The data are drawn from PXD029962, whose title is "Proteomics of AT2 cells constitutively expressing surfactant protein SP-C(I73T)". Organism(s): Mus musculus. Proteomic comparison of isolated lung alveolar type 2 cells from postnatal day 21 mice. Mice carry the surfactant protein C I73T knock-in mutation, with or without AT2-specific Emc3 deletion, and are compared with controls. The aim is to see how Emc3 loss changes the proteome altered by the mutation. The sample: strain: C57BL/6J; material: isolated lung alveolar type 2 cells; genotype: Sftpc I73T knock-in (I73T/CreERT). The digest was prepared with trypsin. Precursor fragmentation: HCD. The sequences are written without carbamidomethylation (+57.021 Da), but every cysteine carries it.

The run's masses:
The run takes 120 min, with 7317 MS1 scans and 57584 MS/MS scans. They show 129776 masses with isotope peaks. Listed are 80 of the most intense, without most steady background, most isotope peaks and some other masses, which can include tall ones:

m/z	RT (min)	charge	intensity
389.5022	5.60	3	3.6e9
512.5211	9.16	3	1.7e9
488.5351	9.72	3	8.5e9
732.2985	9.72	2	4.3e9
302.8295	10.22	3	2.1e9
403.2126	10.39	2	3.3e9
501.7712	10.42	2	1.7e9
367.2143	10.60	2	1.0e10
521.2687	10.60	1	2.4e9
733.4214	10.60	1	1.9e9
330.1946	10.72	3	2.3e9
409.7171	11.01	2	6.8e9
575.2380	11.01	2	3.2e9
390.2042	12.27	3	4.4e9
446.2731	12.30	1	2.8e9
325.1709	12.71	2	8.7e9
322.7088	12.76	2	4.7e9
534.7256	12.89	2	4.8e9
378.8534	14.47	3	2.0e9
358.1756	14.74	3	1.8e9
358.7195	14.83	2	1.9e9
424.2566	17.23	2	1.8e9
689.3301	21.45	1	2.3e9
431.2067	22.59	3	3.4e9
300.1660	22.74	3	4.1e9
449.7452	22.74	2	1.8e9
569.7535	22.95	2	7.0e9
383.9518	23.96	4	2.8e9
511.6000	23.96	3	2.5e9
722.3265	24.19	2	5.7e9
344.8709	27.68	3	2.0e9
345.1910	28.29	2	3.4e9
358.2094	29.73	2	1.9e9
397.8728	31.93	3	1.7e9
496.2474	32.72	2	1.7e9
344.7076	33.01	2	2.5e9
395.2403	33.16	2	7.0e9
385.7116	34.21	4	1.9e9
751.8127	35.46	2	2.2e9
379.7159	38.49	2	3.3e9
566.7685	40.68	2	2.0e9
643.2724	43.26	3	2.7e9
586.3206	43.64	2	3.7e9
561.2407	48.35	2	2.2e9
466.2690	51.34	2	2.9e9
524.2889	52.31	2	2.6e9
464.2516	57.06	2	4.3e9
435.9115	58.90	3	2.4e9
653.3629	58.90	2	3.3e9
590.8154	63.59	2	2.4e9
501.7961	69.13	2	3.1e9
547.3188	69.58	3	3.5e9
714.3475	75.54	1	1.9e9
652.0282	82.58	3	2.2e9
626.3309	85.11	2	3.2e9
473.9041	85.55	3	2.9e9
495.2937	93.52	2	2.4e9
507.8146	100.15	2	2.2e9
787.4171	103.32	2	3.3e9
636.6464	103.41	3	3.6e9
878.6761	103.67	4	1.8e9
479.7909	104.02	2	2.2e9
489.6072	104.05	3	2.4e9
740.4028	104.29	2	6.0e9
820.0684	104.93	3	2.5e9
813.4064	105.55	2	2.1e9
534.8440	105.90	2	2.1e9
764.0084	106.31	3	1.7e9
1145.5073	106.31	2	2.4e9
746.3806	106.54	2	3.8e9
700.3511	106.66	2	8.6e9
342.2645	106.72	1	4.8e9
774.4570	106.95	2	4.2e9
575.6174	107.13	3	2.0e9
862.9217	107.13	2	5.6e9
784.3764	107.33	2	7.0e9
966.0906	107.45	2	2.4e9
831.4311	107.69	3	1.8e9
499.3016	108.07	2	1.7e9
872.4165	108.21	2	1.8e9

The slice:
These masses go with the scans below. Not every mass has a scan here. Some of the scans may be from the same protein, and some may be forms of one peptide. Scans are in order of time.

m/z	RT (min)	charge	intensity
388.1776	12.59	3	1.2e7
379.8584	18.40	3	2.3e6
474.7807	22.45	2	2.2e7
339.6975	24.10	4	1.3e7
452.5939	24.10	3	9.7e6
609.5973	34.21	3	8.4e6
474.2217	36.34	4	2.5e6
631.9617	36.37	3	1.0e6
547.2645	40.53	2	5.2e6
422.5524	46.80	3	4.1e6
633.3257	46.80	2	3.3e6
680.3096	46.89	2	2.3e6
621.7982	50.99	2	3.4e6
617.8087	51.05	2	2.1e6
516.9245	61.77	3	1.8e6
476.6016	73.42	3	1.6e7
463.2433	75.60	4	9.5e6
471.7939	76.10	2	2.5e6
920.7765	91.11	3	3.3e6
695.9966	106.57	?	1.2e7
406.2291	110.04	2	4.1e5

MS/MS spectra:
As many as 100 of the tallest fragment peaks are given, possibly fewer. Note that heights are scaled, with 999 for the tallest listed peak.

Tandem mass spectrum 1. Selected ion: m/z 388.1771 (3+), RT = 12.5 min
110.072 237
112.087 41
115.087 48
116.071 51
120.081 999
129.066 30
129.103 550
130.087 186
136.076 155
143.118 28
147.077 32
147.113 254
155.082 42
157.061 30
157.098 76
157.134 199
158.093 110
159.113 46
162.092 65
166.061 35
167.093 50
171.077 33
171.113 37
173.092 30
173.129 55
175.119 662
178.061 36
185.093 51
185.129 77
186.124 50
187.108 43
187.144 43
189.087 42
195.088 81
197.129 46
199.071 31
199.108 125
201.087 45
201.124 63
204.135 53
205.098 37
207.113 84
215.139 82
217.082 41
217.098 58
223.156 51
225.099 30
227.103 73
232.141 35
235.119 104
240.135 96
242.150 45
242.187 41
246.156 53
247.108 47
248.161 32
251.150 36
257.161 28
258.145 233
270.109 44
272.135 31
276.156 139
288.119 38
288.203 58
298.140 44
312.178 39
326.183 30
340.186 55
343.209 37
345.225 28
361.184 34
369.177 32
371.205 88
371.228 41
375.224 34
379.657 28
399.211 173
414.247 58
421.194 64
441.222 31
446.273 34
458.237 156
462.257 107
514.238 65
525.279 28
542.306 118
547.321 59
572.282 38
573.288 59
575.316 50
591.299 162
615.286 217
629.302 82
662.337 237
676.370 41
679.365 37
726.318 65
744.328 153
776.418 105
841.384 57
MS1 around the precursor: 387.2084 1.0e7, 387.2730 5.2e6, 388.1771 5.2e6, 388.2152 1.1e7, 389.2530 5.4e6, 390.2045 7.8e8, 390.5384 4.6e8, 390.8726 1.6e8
Assignment: FSSPETDSHR, probability 99%
Protein: Carnitine O-palmitoyltransferase 1, liver isoform (Cpt1a, P97742)
Identified fragments: 175.119 is y1+ | 312.178 is y2+ | 399.211 is y3+ | 514.238 is y4+ | 615.286 is y5+ | 744.328 is y6+ | 841.384 is y7+ | 421.194 is y7++ | 158.093 is y1-NH3+ | 726.318 is y6-H2O+ | 217.098 is b2-H2O+ | 207.113 is a2+ | 110.072 is imm. H | 112.087 is imm. R-NH3 | 120.081 is imm. F

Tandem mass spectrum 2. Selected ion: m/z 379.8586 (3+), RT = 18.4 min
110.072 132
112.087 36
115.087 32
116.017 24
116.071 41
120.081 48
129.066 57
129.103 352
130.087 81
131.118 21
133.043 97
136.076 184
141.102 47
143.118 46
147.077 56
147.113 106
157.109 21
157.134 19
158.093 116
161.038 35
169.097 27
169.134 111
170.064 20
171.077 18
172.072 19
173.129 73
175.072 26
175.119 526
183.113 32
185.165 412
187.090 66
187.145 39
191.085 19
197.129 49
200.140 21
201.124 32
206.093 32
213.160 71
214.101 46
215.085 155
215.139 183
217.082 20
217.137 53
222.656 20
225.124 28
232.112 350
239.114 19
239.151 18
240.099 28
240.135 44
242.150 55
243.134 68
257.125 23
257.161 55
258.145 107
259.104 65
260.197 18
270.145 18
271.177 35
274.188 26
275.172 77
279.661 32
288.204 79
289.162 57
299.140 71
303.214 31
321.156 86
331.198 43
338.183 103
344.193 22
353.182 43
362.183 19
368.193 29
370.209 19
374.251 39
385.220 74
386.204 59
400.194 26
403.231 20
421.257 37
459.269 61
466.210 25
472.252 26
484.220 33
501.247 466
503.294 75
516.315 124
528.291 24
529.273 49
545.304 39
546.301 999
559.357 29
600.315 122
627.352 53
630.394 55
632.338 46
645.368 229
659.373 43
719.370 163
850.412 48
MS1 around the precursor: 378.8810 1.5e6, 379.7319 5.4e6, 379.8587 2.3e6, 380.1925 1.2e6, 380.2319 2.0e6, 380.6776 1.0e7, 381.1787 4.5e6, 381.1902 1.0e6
Assignment: SSLMSEEAKR, probability 90%
Protein: Syntaxin-8 (Stx8, O88983)
Identified fragments: 175.119 is y1+ | 303.214 is y2+ | 374.251 is y3+ | 503.294 is y4+ | 632.338 is y5+ | 719.370 is y6+ | 850.412 is y7+ | 175.072 is b2+ | 157.109 is y1-H2O+ | 158.093 is y1-NH3+ | 270.145 is b3-H2O+ | 147.077 is a2+ | 112.087 is imm. R-NH3

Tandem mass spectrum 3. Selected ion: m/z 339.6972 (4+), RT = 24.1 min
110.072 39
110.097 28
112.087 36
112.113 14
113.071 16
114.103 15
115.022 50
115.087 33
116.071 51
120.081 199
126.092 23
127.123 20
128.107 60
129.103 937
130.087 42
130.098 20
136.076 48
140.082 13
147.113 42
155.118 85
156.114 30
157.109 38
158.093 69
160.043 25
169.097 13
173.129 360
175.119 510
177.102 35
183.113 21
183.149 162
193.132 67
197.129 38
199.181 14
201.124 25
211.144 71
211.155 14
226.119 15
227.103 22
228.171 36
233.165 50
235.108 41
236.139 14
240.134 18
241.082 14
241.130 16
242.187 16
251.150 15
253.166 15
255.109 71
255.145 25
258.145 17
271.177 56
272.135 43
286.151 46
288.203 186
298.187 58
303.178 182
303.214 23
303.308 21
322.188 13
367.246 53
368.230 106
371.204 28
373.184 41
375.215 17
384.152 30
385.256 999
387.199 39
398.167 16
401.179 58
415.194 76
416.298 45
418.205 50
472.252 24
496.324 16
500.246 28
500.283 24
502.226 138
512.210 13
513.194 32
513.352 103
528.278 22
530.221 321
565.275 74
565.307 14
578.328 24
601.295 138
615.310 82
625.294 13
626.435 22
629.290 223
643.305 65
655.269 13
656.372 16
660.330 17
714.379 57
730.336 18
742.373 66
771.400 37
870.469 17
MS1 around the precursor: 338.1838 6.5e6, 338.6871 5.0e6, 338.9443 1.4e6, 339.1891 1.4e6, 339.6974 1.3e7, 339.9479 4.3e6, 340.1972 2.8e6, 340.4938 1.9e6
Assignment: TVDREELKPIR, probability 99%
Protein: Carnitine O-palmitoyltransferase 1, liver isoform (Cpt1a, P97742)
Identified fragments: 175.119 is y1+ | 288.203 is y2+ | 385.256 is y3+ | 193.132 is y3++ | 513.352 is y4+ | 626.435 is y5+ | 578.328 is y9++ | 201.124 is b2+ | 472.252 is b4+ | 601.295 is b5+ | 730.336 is b6+ | 157.109 is y1-H2O+ | 158.093 is y1-NH3+ | 271.177 is y2-NH3+ | 367.246 is y3-H2O+ | 368.230 is y3-NH3+ | 496.324 is y4-NH3+ | 183.113 is b2-H2O+ | 173.129 is a2+ | 371.204 is VDR internal | 401.179 is DRE internal | 415.194 is REE internal | 500.246 is VDRE internal | 528.278 is REEL internal | 530.221 is DREE internal | 112.087 is imm. R-NH3

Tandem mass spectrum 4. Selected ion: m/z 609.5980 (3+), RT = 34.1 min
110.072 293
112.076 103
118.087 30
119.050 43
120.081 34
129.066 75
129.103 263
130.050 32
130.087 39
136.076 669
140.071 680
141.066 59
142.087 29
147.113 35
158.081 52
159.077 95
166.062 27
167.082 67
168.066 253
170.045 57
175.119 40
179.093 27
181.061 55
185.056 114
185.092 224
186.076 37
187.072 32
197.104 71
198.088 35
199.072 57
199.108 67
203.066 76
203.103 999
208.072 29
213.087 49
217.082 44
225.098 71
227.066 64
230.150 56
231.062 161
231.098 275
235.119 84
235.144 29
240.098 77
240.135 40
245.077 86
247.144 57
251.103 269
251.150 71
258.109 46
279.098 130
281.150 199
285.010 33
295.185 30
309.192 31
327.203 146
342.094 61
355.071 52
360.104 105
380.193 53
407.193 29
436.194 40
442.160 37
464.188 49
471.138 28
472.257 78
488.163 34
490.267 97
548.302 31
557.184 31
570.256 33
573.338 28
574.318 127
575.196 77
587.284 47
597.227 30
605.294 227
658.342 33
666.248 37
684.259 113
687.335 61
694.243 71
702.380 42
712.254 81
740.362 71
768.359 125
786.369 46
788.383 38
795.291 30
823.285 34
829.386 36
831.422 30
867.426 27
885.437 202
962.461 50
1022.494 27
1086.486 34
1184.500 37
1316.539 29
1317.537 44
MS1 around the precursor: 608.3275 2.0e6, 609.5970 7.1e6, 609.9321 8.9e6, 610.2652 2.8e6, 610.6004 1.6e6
Assignment: TEDDEQSHPTKYDYV, probability 99%
Protein: Claudin-18 (Cldn18, P56857)
Identified fragments: 118.087 is y1+ | 281.150 is y2+ | 687.335 is y5+ | 788.383 is y6+ | 885.437 is y7+ | 1022.494 is y8+ | 231.098 is b2+ | 867.426 is y7-H2O+ | 213.087 is b2-H2O+ | 203.103 is a2+ | 309.192 is PTK-H2O internal | 327.203 is PTK internal | 342.094 is EDD-H2O internal | 360.104 is EDD internal | 407.193 is KYD internal | 442.160 is YDY internal | 488.163 is DDEQ internal | 490.267 is PTKY internal | 570.256 is KYDY internal | 605.294 is PTKYD internal | 768.359 is PTKYDY internal | 110.072 is imm. H | 136.076 is imm. Y
Likely also present: EQMEEEVVAR, 2+, precursor 610.29. Ions: 175.119 is y1+ | 258.109 is b2+ | 573.338 is y5+ | 702.380 is y6+ | 831.422 is y7+ | 962.461 is y8+

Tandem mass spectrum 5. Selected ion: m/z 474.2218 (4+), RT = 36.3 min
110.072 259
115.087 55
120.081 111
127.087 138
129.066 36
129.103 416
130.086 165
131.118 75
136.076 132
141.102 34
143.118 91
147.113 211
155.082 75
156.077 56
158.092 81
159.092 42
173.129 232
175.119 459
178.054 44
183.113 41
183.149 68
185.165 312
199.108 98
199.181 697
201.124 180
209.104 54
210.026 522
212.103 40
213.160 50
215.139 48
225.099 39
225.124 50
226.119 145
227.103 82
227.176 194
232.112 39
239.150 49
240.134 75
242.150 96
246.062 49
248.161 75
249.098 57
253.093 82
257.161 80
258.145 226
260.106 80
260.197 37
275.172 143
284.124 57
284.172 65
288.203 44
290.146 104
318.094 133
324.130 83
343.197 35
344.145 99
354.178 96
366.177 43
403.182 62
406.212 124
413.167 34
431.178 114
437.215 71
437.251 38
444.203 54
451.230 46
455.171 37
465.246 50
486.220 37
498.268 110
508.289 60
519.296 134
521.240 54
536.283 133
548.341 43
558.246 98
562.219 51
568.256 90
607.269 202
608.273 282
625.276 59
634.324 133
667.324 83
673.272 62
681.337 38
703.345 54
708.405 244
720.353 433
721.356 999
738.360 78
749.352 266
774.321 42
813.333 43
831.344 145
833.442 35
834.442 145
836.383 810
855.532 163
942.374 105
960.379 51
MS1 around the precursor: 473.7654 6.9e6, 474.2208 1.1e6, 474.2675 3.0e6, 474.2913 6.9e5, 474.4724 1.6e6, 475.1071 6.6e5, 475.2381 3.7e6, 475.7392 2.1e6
Assignment: VLDHAMIGPEGTDNCHK, probability 99%
Protein: Beta-catenin-like protein 1 (Ctnnbl1, Q9CWL8)
Identified fragments: 147.113 is y1+ | 284.172 is y2+ | 444.203 is y3+ | 558.246 is y4+ | 673.272 is y5+ | 225.099 is y5+++ | 774.321 is y6+ | 831.344 is y7+ | 960.379 is y8+ | 213.160 is b2+ | 465.246 is b4+ | 536.283 is b5+ | 667.324 is b6+ | 129.103 is y1-H2O+ | 130.086 is y1-NH3+ | 813.333 is y7-H2O+ | 942.374 is y8-H2O+ | 185.165 is a2+ | 437.251 is a4+ | 508.289 is a5+ | 110.072 is imm. H

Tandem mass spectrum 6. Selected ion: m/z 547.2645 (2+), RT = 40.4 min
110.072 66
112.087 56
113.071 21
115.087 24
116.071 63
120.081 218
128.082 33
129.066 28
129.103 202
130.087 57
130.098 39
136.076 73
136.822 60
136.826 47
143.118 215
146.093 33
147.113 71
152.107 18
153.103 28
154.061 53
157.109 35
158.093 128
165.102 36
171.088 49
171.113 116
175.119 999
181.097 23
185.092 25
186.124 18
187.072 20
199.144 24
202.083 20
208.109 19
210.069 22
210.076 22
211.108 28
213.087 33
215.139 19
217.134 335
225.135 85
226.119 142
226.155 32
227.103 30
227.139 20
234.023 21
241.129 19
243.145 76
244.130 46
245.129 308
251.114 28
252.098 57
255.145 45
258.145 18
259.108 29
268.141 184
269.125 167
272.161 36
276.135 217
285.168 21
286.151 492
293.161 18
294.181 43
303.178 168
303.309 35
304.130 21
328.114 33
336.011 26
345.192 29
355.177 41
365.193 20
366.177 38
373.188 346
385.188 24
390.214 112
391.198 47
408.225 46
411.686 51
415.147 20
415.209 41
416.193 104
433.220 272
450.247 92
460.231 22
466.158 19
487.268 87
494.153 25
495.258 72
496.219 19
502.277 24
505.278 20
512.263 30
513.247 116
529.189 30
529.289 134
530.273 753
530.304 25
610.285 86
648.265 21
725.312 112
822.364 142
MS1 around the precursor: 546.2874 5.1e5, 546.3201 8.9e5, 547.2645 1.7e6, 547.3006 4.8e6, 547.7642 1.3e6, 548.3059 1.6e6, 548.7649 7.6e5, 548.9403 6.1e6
Assignment: GLTPDDSNFK, probability 99%
Protein: Claudin-18 (Cldn18, P56857)
Identified fragments: 147.113 is y1+ | 294.181 is y2+ | 408.225 is y3+ | 495.258 is y4+ | 610.285 is y5+ | 725.312 is y6+ | 822.364 is y7+ | 411.686 is y7++ | 171.113 is b2+ | 272.161 is b3+ | 129.103 is y1-H2O+ | 130.087 is y1-NH3+ | 390.214 is y3-H2O+ | 391.198 is y3-NH3+ | 153.103 is b2-H2O+ | 143.118 is a2+ | 120.081 is imm. F

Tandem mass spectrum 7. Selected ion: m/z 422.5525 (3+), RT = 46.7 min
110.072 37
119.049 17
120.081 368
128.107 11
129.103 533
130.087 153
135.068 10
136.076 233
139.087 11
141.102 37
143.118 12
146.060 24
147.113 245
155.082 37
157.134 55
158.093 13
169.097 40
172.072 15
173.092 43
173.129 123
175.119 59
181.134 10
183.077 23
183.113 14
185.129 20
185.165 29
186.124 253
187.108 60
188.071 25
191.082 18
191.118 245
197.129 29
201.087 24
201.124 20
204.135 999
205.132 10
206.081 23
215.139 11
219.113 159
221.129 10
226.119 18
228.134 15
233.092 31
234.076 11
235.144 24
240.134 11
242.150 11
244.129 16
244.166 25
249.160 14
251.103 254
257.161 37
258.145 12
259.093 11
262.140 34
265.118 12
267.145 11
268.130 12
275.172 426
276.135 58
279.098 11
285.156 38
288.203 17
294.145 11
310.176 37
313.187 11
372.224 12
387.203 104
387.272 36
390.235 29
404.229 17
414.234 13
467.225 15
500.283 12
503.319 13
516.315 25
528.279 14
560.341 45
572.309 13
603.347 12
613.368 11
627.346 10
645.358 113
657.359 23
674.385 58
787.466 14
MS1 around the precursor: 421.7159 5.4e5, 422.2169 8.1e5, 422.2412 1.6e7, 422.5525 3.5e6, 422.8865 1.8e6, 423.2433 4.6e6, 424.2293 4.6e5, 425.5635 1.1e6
Assignment: DYEALNGLKDK, probability 99%
Protein: Chitinase-like protein 3 (Chil3, O35744)
Identified fragments: 147.113 is y1+ | 262.140 is y2+ | 390.235 is y3+ | 503.319 is y4+ | 560.341 is y5+ | 674.385 is y6+ | 787.466 is y7+ | 279.098 is b2+ | 129.103 is y1-H2O+ | 130.087 is y1-NH3+ | 244.129 is y2-H2O+ | 372.224 is y3-H2O+ | 187.108 is y3-NH3++ | 657.359 is y6-NH3+ | 251.103 is a2+ | 285.156 is LNG internal | 414.234 is GLKD internal | 136.076 is imm. Y

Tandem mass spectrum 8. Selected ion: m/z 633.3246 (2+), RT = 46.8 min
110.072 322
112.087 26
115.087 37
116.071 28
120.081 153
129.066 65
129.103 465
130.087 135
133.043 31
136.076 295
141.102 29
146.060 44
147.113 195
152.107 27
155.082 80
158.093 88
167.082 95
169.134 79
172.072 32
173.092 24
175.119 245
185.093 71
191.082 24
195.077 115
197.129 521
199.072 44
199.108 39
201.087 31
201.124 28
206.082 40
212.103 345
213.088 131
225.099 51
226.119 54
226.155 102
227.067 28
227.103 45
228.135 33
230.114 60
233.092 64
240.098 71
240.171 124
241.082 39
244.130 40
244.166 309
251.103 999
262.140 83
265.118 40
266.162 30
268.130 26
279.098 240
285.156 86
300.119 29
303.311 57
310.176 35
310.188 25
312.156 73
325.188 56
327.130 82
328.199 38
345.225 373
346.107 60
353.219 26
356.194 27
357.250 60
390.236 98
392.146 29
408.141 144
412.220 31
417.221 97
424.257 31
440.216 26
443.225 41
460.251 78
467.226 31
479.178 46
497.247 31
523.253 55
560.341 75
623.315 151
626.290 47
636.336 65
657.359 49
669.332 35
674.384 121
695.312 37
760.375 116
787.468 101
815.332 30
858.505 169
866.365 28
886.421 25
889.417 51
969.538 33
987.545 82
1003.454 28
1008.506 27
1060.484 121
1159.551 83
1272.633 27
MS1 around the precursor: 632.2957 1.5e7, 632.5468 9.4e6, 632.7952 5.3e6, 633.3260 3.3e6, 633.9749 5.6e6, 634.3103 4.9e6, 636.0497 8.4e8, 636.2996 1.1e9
Same neutral mass as scan 7, at another charge and at about the same time. Shared peaks include scan 7's b2+, y1+, y2+, y3+, y5+, y6+ and y7+.
Assignment: DYEALNGLKDK, probability 99%
Protein: Chitinase-like protein 3 (Chil3, O35744)
Identified fragments: 147.113 is y1+ | 262.140 is y2+ | 390.236 is y3+ | 560.341 is y5+ | 674.384 is y6+ | 787.468 is y7+ | 858.505 is y8+ | 987.545 is y9+ | 279.098 is b2+ | 408.141 is b3+ | 479.178 is b4+ | 129.103 is y1-H2O+ | 130.087 is y1-NH3+ | 244.130 is y2-H2O+ | 657.359 is y6-NH3+ | 969.538 is y9-H2O+ | 251.103 is a2+ | 285.156 is LNG internal | 356.194 is ALNG internal | 136.076 is imm. Y

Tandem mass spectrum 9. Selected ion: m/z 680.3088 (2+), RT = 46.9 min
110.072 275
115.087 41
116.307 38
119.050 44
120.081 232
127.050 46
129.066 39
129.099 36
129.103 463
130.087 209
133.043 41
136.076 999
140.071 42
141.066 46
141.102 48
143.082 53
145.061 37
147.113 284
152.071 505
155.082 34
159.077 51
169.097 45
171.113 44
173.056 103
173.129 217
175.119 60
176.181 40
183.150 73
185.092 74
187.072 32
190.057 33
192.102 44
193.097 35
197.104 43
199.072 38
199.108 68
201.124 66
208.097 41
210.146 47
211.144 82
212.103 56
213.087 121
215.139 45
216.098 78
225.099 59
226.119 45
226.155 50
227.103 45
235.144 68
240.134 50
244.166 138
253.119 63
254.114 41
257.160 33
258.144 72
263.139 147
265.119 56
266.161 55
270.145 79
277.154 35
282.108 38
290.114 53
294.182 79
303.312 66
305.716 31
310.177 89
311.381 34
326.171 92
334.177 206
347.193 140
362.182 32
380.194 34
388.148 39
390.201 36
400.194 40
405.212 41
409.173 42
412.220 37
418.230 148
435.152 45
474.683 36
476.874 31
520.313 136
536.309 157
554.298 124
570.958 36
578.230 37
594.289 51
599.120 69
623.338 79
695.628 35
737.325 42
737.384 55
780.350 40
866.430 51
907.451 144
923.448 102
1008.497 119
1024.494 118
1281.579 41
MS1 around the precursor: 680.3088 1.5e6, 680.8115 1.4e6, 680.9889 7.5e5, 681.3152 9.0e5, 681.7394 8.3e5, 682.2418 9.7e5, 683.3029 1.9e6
Assignment: DGYTGENSP[Oxidation]LYK, probability 70%
Protein: Chitinase-like protein 3 (Chil3, O35744), if the peptide is right
Identified fragments: 147.113 is y1+ | 310.177 is y2+ | 536.309 is y4+ | 623.338 is y5+ | 737.384 is y6+ | 866.430 is y7+ | 923.448 is y8+ | 1024.494 is y9+ | 594.289 is y10++ | 173.056 is b2+ | 129.103 is y1-H2O+ | 130.087 is y1-NH3+ | 145.061 is a2+ | 388.148 is GENS internal | 390.201 is P[Oxidation]LY internal | 136.076 is imm. Y

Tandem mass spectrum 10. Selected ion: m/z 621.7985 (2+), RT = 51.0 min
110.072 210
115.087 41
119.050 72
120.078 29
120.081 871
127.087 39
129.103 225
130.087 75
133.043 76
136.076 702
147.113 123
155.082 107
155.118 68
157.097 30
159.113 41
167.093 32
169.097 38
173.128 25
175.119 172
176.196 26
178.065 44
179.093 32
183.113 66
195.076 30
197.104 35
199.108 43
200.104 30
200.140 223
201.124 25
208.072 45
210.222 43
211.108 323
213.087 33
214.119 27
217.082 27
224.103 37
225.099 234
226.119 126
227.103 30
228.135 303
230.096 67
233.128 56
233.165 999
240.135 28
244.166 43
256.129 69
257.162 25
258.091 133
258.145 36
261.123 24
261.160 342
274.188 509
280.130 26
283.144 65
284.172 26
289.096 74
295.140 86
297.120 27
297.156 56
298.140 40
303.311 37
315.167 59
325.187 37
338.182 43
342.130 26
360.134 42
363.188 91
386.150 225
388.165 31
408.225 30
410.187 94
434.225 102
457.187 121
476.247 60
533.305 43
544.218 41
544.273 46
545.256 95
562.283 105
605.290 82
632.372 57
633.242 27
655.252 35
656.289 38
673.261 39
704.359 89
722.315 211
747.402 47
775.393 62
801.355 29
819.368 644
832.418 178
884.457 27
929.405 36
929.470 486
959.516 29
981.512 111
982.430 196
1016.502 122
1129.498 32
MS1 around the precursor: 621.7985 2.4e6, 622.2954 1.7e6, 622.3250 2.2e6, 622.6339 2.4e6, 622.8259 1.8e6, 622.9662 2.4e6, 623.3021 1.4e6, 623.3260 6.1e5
Assignment: LFYPCQASEK, probability 99%
Protein: Platelet-activating factor acetylhydrolase 2, cytoplasmic (Pafah2, Q8VDG7)
Identified fragments: 147.113 is y1+ | 363.188 is y3+ | 434.225 is y4+ | 562.283 is y5+ | 722.315 is y6+ | 819.368 is y7+ | 410.187 is y7++ | 982.430 is y8+ | 1129.498 is y9+ | 261.160 is b2+ | 129.103 is y1-H2O+ | 130.087 is y1-NH3+ | 258.145 is y2-H2O+ | 544.273 is y5-H2O+ | 545.256 is y5-NH3+ | 801.355 is y7-H2O+ | 233.165 is a2+ | 200.104 is QA internal | 217.082 is SE internal | 230.096 is PC-CO internal | 233.128 is YP-CO internal | 258.091 is PC internal | 261.123 is YP internal | 289.096 is CQ internal | 360.134 is CQA internal | 386.150 is PCQ internal | 457.187 is PCQA internal | 544.218 is PCQAS internal | 673.261 is PCQASE internal | 120.081 is imm. F | 133.043 is imm. C(cam) | 136.076 is imm. Y

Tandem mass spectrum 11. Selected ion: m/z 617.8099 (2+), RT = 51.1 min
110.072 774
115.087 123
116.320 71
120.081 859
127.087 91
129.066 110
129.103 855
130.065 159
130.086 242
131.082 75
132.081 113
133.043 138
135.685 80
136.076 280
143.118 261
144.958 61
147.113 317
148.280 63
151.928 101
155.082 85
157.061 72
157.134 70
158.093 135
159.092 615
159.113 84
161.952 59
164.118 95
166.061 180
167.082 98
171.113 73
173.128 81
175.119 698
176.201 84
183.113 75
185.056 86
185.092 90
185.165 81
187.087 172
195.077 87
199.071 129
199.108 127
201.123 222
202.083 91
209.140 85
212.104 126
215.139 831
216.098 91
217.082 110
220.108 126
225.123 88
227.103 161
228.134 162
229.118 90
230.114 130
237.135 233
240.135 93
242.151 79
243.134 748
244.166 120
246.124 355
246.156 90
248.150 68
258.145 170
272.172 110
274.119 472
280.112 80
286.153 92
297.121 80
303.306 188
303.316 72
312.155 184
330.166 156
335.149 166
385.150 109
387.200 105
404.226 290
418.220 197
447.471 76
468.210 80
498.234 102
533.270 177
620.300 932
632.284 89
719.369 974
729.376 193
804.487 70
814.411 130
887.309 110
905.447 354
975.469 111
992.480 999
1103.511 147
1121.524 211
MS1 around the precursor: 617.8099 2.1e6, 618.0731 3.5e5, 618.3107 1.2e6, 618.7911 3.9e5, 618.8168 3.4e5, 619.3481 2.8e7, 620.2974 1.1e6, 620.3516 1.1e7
Assignment: IESWVSETQR, probability 99%
Protein: Selenocysteine insertion sequence-binding protein 2-like (Secisbp2l, Q6A098)
Identified fragments: 175.119 is y1+ | 404.226 is y3+ | 533.270 is y4+ | 620.300 is y5+ | 719.369 is y6+ | 905.447 is y7+ | 992.480 is y8+ | 1121.524 is y9+ | 243.134 is b2+ | 330.166 is b3+ | 158.093 is y1-NH3+ | 286.153 is y2-NH3+ | 387.200 is y3-NH3+ | 1103.511 is y9-H2O+ | 225.123 is b2-H2O+ | 312.155 is b3-H2O+ | 498.234 is b4-H2O+ | 215.139 is a2+ | 199.071 is ES-H2O internal | 212.104 is TQ-H2O internal | 217.082 is ES internal | 230.114 is TQ internal | 246.124 is SW-CO internal | 274.119 is SW internal | 159.092 is imm. W

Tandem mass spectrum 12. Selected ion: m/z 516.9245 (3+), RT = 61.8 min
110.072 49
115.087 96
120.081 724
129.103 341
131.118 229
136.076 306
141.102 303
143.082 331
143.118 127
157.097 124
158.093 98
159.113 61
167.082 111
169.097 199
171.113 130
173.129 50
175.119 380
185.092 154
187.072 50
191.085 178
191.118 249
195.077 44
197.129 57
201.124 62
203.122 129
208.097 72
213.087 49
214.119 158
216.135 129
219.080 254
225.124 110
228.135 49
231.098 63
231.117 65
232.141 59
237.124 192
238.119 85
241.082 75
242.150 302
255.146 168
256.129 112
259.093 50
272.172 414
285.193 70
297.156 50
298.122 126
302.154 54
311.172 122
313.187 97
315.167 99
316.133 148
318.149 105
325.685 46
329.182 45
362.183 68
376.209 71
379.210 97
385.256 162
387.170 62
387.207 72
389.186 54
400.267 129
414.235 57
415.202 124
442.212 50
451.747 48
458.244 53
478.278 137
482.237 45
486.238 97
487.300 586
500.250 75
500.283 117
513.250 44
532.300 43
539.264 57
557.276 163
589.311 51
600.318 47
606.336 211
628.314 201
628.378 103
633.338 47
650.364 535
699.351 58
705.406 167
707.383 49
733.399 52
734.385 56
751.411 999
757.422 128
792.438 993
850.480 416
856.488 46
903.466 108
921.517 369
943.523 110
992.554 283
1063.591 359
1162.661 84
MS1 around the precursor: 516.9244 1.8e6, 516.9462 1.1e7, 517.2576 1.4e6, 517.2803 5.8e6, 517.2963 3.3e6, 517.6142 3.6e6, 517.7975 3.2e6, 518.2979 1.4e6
Assignment: AFEEESVEKDIPR, probability 99%
Protein: Chitinase-like protein 3 (Chil3, O35744)
Identified fragments: 175.119 is y1+ | 272.172 is y2+ | 385.256 is y3+ | 500.283 is y4+ | 628.378 is y5+ | 757.422 is y6+ | 379.210 is y6++ | 856.488 is y7+ | 943.523 is y8+ | 158.093 is y1-NH3+ | 255.146 is y2-NH3+ | 191.118 is a2+ | 120.081 is imm. F
Likely also present: APSMVAAAVTYSKPR, 3+, precursor 516.95. Ions: 169.097 is b2+ | 256.129 is b3+ | 387.170 is b4+ | 400.267 is y3+ | 486.238 is b5+ | 487.300 is y4+ | 557.276 is b6+ | 628.314 is b7+ | 650.364 is y5+ | 699.351 is b8+ | 751.411 is y6+ | 850.480 is y7+ | 921.517 is y8+ | 992.554 is y9+ | 1063.591 is y10+ | 1162.661 is y11+

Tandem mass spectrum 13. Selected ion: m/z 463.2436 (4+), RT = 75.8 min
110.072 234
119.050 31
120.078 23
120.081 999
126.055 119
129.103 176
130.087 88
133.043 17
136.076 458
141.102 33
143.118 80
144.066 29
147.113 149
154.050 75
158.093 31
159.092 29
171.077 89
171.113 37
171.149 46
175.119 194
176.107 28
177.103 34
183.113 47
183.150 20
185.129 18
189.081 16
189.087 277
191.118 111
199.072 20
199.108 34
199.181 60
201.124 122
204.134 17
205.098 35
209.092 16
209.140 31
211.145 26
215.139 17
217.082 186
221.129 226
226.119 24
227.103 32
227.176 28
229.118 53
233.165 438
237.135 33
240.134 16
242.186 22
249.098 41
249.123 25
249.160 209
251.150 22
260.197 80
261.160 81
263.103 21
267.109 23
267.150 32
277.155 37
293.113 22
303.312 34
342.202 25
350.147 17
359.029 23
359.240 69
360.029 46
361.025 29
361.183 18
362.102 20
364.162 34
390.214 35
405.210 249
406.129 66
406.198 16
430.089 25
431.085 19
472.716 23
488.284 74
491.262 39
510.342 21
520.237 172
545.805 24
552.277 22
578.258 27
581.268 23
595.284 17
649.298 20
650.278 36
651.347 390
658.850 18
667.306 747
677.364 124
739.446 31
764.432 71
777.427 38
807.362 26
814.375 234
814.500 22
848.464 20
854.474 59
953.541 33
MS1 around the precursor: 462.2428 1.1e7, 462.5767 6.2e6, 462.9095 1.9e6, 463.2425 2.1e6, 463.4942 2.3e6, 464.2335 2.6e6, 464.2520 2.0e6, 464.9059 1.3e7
Assignment: SEVAFPEHVDTQHLIK, probability 99%
Protein: Tetratricopeptide repeat protein 8 (Ttc8, Q8VD72)
Identified fragments: 147.113 is y1+ | 260.197 is y2+ | 510.342 is y4+ | 739.446 is y6+ | 854.474 is y7+ | 953.541 is y8+ | 545.805 is y9++ | 658.850 is y11++ | 217.082 is b2+ | 129.103 is y1-H2O+ | 130.087 is y1-NH3+ | 242.186 is y2-H2O+ | 199.072 is b2-H2O+ | 189.087 is a2+ | 364.162 is PEH internal | 578.258 is PEHVD internal | 110.072 is imm. H | 120.081 is imm. F
Likely also present: LFFDTER, 2+, precursor 464.23. Ions: 175.119 is y1+ | 261.160 is b2+ | 405.210 is y3+ | 520.237 is y4+ | 667.306 is y5+ | 814.375 is y6+

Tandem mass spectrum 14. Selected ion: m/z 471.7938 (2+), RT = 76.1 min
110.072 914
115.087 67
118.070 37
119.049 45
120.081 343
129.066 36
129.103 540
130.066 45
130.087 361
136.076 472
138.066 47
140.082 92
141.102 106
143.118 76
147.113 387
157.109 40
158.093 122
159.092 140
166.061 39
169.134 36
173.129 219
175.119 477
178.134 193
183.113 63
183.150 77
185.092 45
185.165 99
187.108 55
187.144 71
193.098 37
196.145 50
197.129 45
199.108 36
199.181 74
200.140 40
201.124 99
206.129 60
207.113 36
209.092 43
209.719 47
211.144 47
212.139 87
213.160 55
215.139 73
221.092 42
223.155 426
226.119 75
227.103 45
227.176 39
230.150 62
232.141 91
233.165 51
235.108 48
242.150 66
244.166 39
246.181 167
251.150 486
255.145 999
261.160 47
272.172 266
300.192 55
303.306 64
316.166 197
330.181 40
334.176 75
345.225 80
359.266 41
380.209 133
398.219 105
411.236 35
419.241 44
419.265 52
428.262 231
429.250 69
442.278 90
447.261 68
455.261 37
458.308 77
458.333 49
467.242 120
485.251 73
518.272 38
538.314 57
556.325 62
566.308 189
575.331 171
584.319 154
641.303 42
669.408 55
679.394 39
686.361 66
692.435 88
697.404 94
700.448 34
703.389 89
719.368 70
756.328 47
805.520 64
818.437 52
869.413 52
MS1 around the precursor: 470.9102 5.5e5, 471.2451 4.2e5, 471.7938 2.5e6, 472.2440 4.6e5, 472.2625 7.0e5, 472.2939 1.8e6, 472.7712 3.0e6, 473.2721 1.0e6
Assignment: HLFSVLVK, probability 99%
Protein: Chitinase-like protein 3 (Chil3, O35744)
Identified fragments: 147.113 is y1+ | 246.181 is y2+ | 359.266 is y3+ | 458.333 is y4+ | 692.435 is y6+ | 805.520 is y7+ | 251.150 is b2+ | 398.219 is b3+ | 485.251 is b4+ | 584.319 is b5+ | 697.404 is b6+ | 129.103 is y1-H2O+ | 130.087 is y1-NH3+ | 380.209 is b3-H2O+ | 467.242 is b4-H2O+ | 566.308 is b5-H2O+ | 679.394 is b6-H2O+ | 223.155 is a2+ | 556.325 is a5+ | 669.408 is a6+ | 300.192 is SVL internal | 316.166 is FSV-H2O internal | 334.176 is FSV internal | 447.261 is LFSV internal | 110.072 is imm. H | 120.081 is imm. F

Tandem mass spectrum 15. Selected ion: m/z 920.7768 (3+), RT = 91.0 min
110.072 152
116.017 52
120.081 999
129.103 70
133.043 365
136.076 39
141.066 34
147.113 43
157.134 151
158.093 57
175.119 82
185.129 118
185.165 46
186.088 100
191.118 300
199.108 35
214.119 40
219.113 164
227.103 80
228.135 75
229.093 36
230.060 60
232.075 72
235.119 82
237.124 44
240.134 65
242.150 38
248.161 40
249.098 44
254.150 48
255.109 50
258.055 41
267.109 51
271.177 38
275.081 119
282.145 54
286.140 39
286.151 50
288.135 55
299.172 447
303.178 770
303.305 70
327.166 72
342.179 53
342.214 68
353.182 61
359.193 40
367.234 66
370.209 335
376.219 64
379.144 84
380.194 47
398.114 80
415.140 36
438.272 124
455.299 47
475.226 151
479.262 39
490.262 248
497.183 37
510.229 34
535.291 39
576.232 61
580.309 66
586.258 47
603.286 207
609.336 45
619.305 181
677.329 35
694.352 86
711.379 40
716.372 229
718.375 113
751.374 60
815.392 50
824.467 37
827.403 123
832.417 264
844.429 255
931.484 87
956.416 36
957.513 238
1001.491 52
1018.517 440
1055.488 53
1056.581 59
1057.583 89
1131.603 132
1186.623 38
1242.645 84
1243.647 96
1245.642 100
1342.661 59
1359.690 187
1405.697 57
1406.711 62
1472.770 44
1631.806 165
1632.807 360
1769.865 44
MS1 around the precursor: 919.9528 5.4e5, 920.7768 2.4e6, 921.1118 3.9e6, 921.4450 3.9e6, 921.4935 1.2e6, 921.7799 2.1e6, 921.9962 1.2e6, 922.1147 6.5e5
Assignment: FACNGTVIEHPEYGEVIQLQGDQR, probability 99%
Protein: Eukaryotic translation initiation factor 1 (Eif1, P48024) (or a close relative)
Identified fragments: 175.119 is y1+ | 303.178 is y2+ | 475.226 is y4+ | 603.286 is y5+ | 716.372 is y6+ | 844.429 is y7+ | 957.513 is y8+ | 479.262 is y8++ | 1056.581 is y9+ | 1242.645 is y11+ | 1405.697 is y12+ | 1631.806 is y14+ | 219.113 is b2+ | 379.144 is b3+ | 158.093 is y1-NH3+ | 286.151 is y2-NH3+ | 586.258 is y5-NH3+ | 827.403 is y7-NH3+ | 694.352 is y12-H2O++ | 191.118 is a2+ | 286.140 is GEV internal | 299.172 is LQG internal | 370.209 is QLQ internal | 380.194 is IEH internal | 576.232 is PEYGE internal | 110.072 is imm. H | 120.081 is imm. F | 133.043 is imm. C(cam) | 136.076 is imm. Y | 1243.647 is y11+ M+1 | 1406.711 is y12+ M+1

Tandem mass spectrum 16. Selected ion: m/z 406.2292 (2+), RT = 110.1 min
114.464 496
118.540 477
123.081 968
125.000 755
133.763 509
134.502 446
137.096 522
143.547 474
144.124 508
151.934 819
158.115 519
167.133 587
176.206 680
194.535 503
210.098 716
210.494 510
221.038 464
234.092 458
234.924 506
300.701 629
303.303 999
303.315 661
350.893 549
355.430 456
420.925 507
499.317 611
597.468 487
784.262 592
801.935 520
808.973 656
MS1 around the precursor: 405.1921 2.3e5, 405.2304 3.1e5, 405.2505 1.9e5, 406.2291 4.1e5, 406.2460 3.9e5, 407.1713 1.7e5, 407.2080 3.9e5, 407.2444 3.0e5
Assignment: none found

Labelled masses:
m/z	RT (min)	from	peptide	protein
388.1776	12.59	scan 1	FSSPETDSHR	Cpt1a
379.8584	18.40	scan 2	SSLMSEEAKR	Stx8
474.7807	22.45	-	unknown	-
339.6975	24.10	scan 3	TVDREELKPIR	Cpt1a
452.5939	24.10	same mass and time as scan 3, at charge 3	TVDREELKPIR	Cpt1a
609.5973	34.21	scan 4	TEDDEQSHPTKYDYV	Cldn18
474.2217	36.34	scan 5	VLDHAMIGPEGTDNCHK	Ctnnbl1
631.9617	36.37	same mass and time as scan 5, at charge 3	VLDHAMIGPEGTDNCHK	Ctnnbl1
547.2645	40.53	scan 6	GLTPDDSNFK	Cldn18
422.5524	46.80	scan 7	DYEALNGLKDK	Chil3
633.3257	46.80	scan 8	DYEALNGLKDK	Chil3
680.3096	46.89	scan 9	DGYTGENSP[Oxidation]LYK (uncertain)	Chil3, if the peptide is right
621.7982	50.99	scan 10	LFYPCQASEK	Pafah2
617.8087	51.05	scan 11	IESWVSETQR	Secisbp2l
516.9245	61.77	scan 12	AFEEESVEKDIPR	Chil3
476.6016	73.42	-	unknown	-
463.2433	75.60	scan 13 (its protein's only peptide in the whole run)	SEVAFPEHVDTQHLIK	Ttc8 (rests on one peptide)
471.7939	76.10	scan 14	HLFSVLVK	Chil3
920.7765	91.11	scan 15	FACNGTVIEHPEYGEVIQLQGDQR	Eif1 (or a close relative)
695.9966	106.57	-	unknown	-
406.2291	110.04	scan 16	unknown	-

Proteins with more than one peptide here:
- Scans 1 and 3: 2 peptides of Carnitine O-palmitoyltransferase 1, liver isoform (Cpt1a, P97742). These scans cover residues 285-295 and 740-749 of its 773 residues.
- Scans 4 and 6: 2 peptides of Claudin-18 (Cldn18, P56857). These scans cover residues 201-210 and 250-264 of its 264 residues.
- Scans 7, 8, 12 and 14: 3 peptides of Chitinase-like protein 3 (Chil3, O35744). These scans cover residues 76-86, 153-160 and 165-177 of its 398 residues. Scan 9 may belong here too.